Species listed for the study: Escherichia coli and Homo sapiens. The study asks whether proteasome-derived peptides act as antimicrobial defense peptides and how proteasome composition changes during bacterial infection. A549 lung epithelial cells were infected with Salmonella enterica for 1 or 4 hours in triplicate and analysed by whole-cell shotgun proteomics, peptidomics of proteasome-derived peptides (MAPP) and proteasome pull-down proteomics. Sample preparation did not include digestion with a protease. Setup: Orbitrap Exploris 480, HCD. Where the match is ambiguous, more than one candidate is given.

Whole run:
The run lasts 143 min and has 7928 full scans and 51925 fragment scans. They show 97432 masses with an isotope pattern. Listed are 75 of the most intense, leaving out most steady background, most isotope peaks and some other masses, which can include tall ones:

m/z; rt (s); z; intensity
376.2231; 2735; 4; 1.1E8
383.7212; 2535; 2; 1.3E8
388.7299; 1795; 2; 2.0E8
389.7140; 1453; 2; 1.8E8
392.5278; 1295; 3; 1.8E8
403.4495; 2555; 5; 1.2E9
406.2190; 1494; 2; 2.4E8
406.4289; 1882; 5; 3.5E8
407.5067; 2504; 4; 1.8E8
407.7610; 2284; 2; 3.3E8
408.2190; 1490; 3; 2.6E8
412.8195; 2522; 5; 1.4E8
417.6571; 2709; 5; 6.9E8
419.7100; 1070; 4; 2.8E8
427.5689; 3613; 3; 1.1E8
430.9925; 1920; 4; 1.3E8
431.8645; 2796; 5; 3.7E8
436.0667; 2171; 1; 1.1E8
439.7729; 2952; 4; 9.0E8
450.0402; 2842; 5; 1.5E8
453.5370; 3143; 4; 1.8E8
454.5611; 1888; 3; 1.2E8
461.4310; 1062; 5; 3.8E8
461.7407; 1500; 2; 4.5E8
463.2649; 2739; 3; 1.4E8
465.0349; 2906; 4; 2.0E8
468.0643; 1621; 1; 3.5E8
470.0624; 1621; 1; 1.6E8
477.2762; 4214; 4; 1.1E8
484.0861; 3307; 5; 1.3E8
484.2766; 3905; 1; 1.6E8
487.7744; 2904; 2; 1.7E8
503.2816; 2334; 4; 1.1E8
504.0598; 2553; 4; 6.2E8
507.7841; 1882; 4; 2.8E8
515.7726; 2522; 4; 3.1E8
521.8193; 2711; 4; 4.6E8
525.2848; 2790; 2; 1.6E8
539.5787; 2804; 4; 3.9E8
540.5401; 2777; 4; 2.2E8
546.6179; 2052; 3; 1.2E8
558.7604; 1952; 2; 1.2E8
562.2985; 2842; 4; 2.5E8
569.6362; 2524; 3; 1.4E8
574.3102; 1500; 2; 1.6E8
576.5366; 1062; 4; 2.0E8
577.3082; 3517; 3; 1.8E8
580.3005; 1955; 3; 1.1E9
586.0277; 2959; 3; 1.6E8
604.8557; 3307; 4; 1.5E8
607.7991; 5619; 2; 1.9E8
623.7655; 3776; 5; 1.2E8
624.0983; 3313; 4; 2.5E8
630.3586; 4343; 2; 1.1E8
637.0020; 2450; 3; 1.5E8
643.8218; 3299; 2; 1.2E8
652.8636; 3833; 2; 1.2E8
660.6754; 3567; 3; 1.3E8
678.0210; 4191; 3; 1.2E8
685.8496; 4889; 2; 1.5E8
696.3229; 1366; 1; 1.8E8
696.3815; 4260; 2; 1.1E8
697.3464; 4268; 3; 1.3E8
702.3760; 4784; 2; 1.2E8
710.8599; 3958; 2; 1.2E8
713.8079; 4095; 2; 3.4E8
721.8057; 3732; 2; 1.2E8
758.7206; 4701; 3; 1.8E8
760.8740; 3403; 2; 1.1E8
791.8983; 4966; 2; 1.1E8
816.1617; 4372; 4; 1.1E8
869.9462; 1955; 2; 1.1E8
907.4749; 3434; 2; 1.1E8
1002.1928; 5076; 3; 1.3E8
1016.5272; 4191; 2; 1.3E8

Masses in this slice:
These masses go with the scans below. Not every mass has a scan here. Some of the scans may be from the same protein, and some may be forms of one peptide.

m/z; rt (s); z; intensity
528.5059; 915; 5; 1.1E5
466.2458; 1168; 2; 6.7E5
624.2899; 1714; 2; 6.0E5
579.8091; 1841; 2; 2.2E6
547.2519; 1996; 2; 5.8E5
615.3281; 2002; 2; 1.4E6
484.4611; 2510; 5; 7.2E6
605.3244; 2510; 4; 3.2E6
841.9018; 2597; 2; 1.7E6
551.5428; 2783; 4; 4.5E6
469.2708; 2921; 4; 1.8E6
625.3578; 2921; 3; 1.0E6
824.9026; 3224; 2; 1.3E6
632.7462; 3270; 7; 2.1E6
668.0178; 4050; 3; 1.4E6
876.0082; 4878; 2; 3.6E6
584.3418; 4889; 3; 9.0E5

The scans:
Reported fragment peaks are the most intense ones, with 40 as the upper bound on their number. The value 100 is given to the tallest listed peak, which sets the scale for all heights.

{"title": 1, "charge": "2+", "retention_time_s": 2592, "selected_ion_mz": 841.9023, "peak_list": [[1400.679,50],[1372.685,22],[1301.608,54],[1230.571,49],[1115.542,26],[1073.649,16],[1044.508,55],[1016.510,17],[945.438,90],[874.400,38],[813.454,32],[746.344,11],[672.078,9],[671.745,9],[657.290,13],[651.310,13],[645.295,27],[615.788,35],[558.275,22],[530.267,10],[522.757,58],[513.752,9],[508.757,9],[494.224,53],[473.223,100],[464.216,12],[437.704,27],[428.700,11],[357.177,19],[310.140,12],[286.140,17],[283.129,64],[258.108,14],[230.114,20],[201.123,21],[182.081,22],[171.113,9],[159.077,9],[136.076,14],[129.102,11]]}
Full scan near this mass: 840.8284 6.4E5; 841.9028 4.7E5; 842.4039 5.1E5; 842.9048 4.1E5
Matched peaks:
y1	182.081
y2	283.129
b6	530.267
b7	645.295
b8	746.344
b9	874.400
b9^2	437.704
b10	945.438
b10^2	473.223
b11	1044.508
b11^2	522.757
b12	1115.542
b12^2	558.275
b13	1230.571
b13^2	615.788
b14	1301.608
b14^2	651.310
b15	1400.679
b9-H2O^2	428.700
b10-H2O^2	464.216
b11-H2O^2	513.752
a11	1016.510
a15	1372.685
internal SA	159.077
internal AV	171.113
internal VT	201.123
internal TQ	230.114
internal AAD	258.108
internal VAD	286.140
internal AVAD	357.177
imm. Y	136.076
Possible identities:
1) RSGSAADTQAVADAVTY (prob. 99%)
Protein: Proteasome subunit beta type-6 (PSMB6, P28072)

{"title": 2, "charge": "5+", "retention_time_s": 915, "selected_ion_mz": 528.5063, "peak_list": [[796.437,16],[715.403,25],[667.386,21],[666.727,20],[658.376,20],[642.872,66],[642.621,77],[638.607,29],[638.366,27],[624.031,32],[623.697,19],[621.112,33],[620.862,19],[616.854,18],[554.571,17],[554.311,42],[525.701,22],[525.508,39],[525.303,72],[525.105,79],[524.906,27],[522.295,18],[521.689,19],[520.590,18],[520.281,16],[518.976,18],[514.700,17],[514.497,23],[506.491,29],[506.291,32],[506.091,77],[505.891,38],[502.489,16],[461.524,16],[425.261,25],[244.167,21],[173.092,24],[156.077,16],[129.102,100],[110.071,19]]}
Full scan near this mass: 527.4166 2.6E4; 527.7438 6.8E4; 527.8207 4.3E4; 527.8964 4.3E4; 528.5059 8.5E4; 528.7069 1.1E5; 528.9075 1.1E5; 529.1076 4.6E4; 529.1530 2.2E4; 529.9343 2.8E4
Matched peaks:
y3	425.261
y4	554.311
y5	667.386
y6	796.437
y14^3	623.697
b9^2	506.291
precursor-H2O^5	524.906
precursor-NH3^5	525.105
imm. H	110.071
precursor-NH3^5 13C	525.303
precursor-NH3^5 13C2	525.508
y14^3 13C	624.031
Possible identities:
1) ASQRQAKIQRYKQKKELEHRL (prob. 90%)
Protein: Immunoglobulin-binding protein 1 (IGBP1, P78318)

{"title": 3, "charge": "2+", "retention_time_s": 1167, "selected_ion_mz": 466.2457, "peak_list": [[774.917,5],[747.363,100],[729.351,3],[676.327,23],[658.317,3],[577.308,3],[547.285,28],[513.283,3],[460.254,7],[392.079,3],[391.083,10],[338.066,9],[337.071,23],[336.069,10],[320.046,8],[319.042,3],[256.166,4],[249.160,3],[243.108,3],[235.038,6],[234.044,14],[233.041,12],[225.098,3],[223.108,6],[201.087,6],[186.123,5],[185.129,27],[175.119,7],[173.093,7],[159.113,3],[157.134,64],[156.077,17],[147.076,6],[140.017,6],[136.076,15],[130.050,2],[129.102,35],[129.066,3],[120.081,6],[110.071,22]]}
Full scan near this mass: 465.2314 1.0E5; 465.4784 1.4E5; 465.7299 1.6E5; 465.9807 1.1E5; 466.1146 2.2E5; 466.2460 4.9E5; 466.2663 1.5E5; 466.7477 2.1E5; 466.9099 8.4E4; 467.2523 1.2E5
Matched peaks:
y1	175.119
y4	460.254
y5	547.285
y6	676.327
y7	747.363
b2	185.129
b3	256.166
y6-H2O	658.317
y7-H2O	729.351
a2	157.134
internal AE-CO	173.093
internal AE	201.087
Possible identities:
1) AIAESGVER (prob. 99%)
Protein: Proteasome subunit beta type-6 (PSMB6, P28072)

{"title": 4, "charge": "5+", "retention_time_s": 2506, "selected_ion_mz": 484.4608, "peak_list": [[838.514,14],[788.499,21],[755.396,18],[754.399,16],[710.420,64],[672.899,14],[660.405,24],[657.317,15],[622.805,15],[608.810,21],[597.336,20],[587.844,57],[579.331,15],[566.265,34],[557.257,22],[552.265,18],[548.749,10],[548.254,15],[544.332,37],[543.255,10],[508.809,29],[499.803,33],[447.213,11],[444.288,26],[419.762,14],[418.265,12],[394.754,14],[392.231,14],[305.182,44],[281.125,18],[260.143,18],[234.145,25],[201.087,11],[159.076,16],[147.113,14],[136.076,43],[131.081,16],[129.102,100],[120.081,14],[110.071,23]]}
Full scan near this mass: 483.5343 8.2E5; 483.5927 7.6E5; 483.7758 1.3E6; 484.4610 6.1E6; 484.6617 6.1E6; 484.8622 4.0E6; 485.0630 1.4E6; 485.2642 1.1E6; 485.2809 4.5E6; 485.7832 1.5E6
Matched peaks:
y1	147.113
y2	234.145
y3	305.182
y4	418.265
y6	660.405
y7	788.499
y7^2	394.754
y8^2	444.288
y9^2	508.809
y10^2	544.332
y11^2	587.844
y11^3	392.231
y13^2	672.899
b2	281.125
b10^2	566.265
b11^2	622.805
y1-H2O	129.102
y9-H2O^2	499.803
y11-NH3^2	579.331
b8-H2O^2	447.213
b10-H2O^2	557.257
b12-H2O^2	657.317
internal SA-CO	131.081
internal SA	159.076
internal AE	201.087
imm. H	110.071
imm. F	120.081
imm. Y	136.076
Possible identities:
1) (+42.01)-THFNKGPSYGLSAEVKNKIASK (prob. 99%)
Protein: Calponin-3 (CNN3, Q15417)

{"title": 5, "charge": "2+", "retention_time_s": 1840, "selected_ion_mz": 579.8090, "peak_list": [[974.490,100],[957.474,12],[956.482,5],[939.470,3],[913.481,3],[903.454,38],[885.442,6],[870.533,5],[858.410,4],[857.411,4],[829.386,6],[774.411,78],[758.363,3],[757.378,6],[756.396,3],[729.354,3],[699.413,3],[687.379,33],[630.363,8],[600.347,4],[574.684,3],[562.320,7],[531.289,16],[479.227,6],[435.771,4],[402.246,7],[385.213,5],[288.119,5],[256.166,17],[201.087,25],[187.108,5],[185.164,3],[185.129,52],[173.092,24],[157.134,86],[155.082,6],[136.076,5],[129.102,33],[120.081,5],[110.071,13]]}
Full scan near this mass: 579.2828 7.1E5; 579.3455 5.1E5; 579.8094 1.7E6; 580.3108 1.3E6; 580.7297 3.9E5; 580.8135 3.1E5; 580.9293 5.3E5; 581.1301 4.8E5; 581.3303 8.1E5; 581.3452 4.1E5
Compared with scan 3, the neutral mass is about 227.13 Da heavier. Recurring here: scan 3's b2 and b3. Moved by the same mass: scan 3's y1 to 402.246 (y3 here), y4 to 687.379 (y6 here), y5 to 774.411 (y7 here), y6 to 903.454 (y8 here), y7 to 974.490 (y9 here).
Matched peaks:
y3	402.246
y4	531.289
y5	630.363
y6	687.379
y7	774.411
y8	903.454
y9	974.490
b2	185.129
b3	256.166
b4	385.213
b8	757.378
b9	913.481
y7-H2O	756.396
y8-H2O	885.442
y9-H2O	956.482
a2	157.134
internal AE-CO	173.092
internal AE	201.087
internal AES	288.119
Possible identities:
1) AIAESGVERQV (prob. 99%)
Protein: Proteasome subunit beta type-6 (PSMB6, P28072)

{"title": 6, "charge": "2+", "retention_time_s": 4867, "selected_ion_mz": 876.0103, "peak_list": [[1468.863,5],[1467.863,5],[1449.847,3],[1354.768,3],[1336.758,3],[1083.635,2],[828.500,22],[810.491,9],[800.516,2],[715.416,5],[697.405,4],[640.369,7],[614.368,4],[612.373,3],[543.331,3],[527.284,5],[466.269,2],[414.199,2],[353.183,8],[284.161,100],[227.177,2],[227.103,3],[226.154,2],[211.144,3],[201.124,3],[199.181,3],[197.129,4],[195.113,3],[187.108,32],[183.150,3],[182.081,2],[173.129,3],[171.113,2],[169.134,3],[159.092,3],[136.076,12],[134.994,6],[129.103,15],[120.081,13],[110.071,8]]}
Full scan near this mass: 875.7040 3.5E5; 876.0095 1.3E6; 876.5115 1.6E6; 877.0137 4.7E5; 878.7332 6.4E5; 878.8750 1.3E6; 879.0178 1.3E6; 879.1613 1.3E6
Matched peaks:
y2	187.108
y3	284.161
b2	227.177
b5	527.284
b6	640.369
b10	1083.635
b13	1354.768
b14	1467.863
b13-H2O	1336.758
b14-H2O	1449.847
a2	199.181
a6	612.373
internal LG	171.113
internal IP-CO	183.150
internal PP	195.113
internal IP	211.144
internal PK	226.154
internal LGDQ	414.199
internal PKFAV	543.331
internal PKFAVA	614.368
imm. F	120.081
b14 13C	1468.863
Possible identities:
1) LLGDQIPKFAVATLPPA (prob. 90%)
Protein: Proteasome subunit beta type-6 (PSMB6, P28072)

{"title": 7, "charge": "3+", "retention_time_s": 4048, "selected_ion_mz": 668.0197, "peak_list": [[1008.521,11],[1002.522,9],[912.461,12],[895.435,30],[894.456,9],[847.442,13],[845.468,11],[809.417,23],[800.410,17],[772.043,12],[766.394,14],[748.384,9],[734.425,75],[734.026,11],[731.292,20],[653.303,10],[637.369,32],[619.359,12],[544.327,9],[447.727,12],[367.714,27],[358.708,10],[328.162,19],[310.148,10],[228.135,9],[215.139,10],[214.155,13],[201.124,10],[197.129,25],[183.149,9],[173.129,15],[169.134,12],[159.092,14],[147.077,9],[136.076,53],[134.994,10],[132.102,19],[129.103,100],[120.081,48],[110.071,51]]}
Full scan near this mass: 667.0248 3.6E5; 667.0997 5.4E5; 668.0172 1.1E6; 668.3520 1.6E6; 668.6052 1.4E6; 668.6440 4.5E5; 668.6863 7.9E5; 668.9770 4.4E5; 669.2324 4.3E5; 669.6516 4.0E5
Matched peaks:
y3	328.162
y6	637.369
y7	734.425
y7^2	367.714
b8	912.461
y3-H2O	310.148
y6-H2O	619.359
y7-H2O^2	358.708
y8-H2O	845.468
b6-NH3	653.303
b7-NH3	766.394
b8-H2O	894.456
b8-NH3	895.435
b8-H2O^2	447.727
b9-NH3	1008.521
a2	214.155
internal SI-CO	173.129
internal SI	201.124
internal LN	228.135
internal PPLVH	544.327
imm. H	110.071
imm. F	120.081
Possible identities:
1) QLGFHSIELNEPPLVHTA (prob. 60%)
Protein: Proteasome subunit beta type-6 (PSMB6, P28072), if the peptide is right

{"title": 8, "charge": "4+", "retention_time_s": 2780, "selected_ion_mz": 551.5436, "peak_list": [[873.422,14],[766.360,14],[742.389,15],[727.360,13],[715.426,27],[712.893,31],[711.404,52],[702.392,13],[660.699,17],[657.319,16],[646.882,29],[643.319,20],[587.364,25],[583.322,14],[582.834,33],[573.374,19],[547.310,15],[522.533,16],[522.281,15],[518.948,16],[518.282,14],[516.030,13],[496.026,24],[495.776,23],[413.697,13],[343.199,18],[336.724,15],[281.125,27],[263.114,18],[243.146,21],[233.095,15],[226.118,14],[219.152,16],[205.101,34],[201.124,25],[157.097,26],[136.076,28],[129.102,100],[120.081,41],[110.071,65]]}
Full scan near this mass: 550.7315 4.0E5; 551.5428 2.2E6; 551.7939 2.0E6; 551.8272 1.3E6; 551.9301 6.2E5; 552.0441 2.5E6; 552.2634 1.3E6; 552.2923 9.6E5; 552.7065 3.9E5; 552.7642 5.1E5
Compared with scan 4, the neutral mass is about 215.12 Da lighter. Recurring here: scan 4's b2. Shifted by that mass, divided by the ion's charge: scan 4's y7 to 573.374 (y5 here), y8^2 to 336.724 (y6^2 here).
Matched peaks:
y5	573.374
y6^2	336.724
b2	281.125
b6	727.360
b14^2	766.360
b2-H2O	263.114
b12-H2O^2	657.319
imm. H	110.071
imm. F	120.081
imm. Y	136.076
Possible identities:
1) (+42.01)-THFNKGPSYGLSAEVKNKIA (prob. 60%)
Protein: Calponin-3 (CNN3, Q15417), if the peptide is right

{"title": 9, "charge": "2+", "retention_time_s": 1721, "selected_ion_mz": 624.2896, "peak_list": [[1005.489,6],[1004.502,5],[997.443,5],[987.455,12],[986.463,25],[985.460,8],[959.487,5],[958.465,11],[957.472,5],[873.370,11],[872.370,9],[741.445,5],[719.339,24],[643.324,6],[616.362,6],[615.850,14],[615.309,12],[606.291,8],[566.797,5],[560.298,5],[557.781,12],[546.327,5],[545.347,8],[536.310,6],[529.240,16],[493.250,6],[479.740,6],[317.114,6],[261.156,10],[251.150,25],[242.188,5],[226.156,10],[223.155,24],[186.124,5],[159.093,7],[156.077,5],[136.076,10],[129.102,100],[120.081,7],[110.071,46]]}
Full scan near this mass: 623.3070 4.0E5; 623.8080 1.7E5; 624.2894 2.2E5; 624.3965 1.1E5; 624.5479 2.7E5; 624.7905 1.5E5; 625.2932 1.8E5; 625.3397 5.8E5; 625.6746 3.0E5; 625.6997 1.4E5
Matched peaks:
y6	719.339
b2	251.150
b4	529.240
a2	223.155
imm. H	110.071
imm. Y	136.076
Possible identities:
1) HLYDPKMQTD (prob. 75%)
Protein: Calponin-3 (CNN3, Q15417), if the peptide is right

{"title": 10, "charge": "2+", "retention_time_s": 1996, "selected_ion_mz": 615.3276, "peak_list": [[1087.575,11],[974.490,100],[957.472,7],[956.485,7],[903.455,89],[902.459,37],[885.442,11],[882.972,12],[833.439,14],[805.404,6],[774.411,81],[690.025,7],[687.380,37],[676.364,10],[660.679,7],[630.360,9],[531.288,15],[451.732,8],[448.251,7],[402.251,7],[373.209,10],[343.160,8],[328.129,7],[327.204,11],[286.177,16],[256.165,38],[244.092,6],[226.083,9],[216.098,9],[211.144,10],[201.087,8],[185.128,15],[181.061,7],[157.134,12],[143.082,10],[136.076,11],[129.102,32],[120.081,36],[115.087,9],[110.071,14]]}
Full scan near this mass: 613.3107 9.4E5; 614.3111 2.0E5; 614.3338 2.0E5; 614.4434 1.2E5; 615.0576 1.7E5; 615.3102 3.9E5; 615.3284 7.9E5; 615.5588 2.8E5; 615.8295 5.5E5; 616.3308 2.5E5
Compared with scan 5, this peptide measures about 71.04 Da heavier. Shared peaks include scan 5's y3, y4, y5, y6, y7, y8 and y9. Shifted by that mass: scan 5's b2 to 256.165 (b3 here), b3 to 327.204 (b4 here).
Matched peaks:
y3	402.251
y4	531.288
y5	630.360
y6	687.380
y7	774.411
y8	903.455
y9	974.490
y10	1087.575
b2	143.082
b3	256.165
b4	327.204
y8-H2O	885.442
y9-H2O	956.485
y9-NH3	957.472
a2	115.087
internal AI-CO	157.134
internal AI	185.128
internal AE	201.087
Possible identities:
1) AAIAESGVERQV (prob. 99%)
Protein: Proteasome subunit beta type-6 (PSMB6, P28072)

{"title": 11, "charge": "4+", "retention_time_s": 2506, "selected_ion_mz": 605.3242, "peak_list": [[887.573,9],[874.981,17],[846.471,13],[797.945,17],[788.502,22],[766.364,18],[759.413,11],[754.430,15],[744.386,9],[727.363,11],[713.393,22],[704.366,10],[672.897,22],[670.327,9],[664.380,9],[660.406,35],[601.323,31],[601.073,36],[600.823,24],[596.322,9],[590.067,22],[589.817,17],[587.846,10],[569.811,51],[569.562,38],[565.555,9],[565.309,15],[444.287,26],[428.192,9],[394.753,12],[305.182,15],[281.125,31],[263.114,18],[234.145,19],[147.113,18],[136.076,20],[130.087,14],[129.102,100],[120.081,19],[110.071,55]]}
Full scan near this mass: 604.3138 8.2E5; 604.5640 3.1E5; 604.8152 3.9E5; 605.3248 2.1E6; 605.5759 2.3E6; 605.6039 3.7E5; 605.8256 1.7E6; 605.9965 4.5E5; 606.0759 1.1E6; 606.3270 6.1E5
The same neutral mass as scan 4, in a different charge state and at about the same time. Shared peaks include that scan's y2, y3, y6, y7, y7^2, y8^2, y11^2 and y13^2.
Matched peaks:
y1	147.113
y2	234.145
y3	305.182
y6	660.406
y7	788.502
y7^2	394.753
y8	887.573
y8^2	444.287
y11^2	587.846
y13^2	672.897
y14^2	754.430
y15^2	797.945
y16^2	846.471
y17^2	874.981
y20^3	713.393
y21^4	569.562
b2	281.125
b3	428.192
b5	670.327
b14^2	766.364
y1-H2O	129.102
y1-NH3	130.087
b2-H2O	263.114
precursor-H2O^4	600.823
precursor-NH3^4	601.073
imm. H	110.071
imm. F	120.081
imm. Y	136.076
y21^4 13C	569.811
precursor-NH3^4 13C	601.323
Possible identities:
1) (+42.01)-THFNKGPSYGLSAEVKNKIASK (prob. 99%)
Protein: Calponin-3 (CNN3, Q15417)

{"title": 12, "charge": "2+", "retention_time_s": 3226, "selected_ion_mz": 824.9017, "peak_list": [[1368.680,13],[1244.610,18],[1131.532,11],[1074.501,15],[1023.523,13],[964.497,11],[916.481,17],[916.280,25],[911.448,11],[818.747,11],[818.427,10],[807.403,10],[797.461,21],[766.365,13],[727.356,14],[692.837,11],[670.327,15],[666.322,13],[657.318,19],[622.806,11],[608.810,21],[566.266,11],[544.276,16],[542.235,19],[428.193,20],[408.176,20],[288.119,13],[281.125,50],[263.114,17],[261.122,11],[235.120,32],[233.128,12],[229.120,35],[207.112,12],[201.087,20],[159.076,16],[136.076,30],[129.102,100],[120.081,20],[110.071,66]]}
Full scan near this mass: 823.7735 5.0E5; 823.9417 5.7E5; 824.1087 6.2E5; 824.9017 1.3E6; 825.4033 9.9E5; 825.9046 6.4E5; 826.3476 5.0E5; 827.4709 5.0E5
Relative to scan 4, this peptide measures about 769.48 Da lighter. Shared peaks include scan 4's b2, b10^2 and b11^2.
Matched peaks:
y13	1368.680
b2	281.125
b3	428.193
b4	542.235
b5	670.327
b6	727.356
b8	911.448
b9	1074.501
b10	1131.532
b10^2	566.266
b11	1244.610
b11^2	622.806
b12^2	666.322
b14^2	766.365
y2-H2O	229.120
b2-H2O	263.114
b12-H2O^2	657.318
b13-H2O^2	692.837
internal SA	159.076
internal AE	201.087
internal SAE	288.119
imm. H	110.071
imm. F	120.081
imm. Y	136.076
Possible identities:
1) (+42.01)-THFNKGPSYGLSAEV (prob. 99%)
Protein: Calponin-3 (CNN3, Q15417)

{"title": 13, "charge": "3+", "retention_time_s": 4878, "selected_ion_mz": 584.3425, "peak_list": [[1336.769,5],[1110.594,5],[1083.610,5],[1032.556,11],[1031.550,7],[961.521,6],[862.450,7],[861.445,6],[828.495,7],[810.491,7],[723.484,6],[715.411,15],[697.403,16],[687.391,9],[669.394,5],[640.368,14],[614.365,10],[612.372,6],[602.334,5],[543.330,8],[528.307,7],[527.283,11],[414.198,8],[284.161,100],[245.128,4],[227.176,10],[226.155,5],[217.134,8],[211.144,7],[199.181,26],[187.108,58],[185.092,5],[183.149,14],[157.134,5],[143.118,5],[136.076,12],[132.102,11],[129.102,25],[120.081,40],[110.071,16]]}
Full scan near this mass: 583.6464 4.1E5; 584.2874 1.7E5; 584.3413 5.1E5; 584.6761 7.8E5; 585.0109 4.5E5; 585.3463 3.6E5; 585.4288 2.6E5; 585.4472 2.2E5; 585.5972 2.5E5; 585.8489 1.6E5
Same neutral mass as scan 6, in a different charge state and at about the same time. Shared peaks include scan 6's b2, b5, b6, y2 and y3.
Matched peaks:
y2	187.108
y3	284.161
b2	227.176
b5	527.283
b6	640.368
b13-H2O	1336.769
a2	199.181
a6	612.372
internal IP-CO	183.149
internal IP	211.144
internal PK	226.155
internal LGDQ	414.198
internal PKFAV	543.330
internal PKFAVA	614.365
imm. F	120.081
Possible identities:
1) LLGDQIPKFAVATLPPA (prob. 90%)
Protein: Proteasome subunit beta type-6 (PSMB6, P28072)

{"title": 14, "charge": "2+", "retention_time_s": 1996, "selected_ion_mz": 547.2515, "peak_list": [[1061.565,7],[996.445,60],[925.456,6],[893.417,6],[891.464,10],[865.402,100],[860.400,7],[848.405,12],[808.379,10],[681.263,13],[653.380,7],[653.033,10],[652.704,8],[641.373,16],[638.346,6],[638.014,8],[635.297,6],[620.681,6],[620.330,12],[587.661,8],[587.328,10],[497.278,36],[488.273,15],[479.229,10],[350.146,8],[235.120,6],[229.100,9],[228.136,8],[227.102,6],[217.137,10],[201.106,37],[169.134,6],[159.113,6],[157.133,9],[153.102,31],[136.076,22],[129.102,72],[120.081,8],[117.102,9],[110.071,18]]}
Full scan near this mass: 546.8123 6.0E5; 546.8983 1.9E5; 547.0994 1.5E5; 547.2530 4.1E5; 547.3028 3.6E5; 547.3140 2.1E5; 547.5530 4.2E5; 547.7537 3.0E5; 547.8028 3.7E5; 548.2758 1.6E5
Matched peaks:
y5	620.330
y7	808.379
y8	865.402
y9	996.445
b2	229.100
b8	860.400
a2	201.106
Possible identities:
1) PMGGMMVRQS (prob. 99%)
Protein: Proteasome subunit beta type-6 (PSMB6, P28072)

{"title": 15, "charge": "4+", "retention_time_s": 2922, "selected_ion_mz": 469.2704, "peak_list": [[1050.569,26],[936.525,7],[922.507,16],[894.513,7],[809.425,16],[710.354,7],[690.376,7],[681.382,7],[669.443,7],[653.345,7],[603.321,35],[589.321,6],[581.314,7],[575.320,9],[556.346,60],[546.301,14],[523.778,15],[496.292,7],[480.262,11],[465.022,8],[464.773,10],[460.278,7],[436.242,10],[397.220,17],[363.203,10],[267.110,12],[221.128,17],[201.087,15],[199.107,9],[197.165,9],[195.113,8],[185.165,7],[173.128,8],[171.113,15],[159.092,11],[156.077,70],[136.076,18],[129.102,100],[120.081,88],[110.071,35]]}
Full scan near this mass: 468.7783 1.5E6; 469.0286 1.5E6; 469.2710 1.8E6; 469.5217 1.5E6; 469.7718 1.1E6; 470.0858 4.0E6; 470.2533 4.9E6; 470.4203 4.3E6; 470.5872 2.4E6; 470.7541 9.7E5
Matched peaks:
y1	156.077
y3	397.220
y4	496.292
y9^2	546.301
y11^2	603.321
b6	556.346
y2-NH3	267.110
b14-NH3^2	681.382
precursor-H2O^4	464.773
imm. H	110.071
precursor-H2O^4 13C	465.022
Possible identities:
1) KLLSGGLGGPNRDLVLQH (prob. 90%)
Protein: Actin maturation protease (ACTMAP, Q5BKX5)

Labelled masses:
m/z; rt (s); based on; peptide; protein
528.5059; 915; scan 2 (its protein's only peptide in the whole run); ASQRQAKIQRYKQKKELEHRL; IGBP1 (rests on one peptide)
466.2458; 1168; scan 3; AIAESGVER; PSMB6
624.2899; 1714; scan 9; HLYDPKMQTD (uncertain); CNN3, if the peptide is right
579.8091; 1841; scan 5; AIAESGVERQV; PSMB6
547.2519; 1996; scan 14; PMGGMMVRQS; PSMB6
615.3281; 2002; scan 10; AAIAESGVERQV; PSMB6
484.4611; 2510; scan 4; (+42.01)-THFNKGPSYGLSAEVKNKIASK; CNN3
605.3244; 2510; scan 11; (+42.01)-THFNKGPSYGLSAEVKNKIASK; CNN3
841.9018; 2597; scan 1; RSGSAADTQAVADAVTY; PSMB6
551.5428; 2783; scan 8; (+42.01)-THFNKGPSYGLSAEVKNKIA (uncertain); CNN3, if the peptide is right
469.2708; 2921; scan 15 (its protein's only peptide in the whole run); KLLSGGLGGPNRDLVLQH; ACTMAP (rests on one peptide)
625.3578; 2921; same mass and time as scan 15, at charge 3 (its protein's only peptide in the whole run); KLLSGGLGGPNRDLVLQH; ACTMAP (rests on one peptide)
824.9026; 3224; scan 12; (+42.01)-THFNKGPSYGLSAEV; CNN3
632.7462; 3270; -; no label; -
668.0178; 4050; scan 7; QLGFHSIELNEPPLVHTA (uncertain); PSMB6, if the peptide is right
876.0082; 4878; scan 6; LLGDQIPKFAVATLPPA; PSMB6
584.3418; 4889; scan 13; LLGDQIPKFAVATLPPA; PSMB6

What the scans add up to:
- Scans 1, 3, 5, 6, 10, 13 and 14: 6 peptides of Proteasome subunit beta type-6 (PSMB6, P28072). These scans cover residues 79-95, 149-158 and 211-239 of its 239 residues. Scan 7 may belong here too.
- Scans 4, 11 and 12: 2 peptides of Calponin-3 (CNN3, Q15417). These scans cover residues 2-23 of its 329 residues. Scans 8 and 9 may belong here too.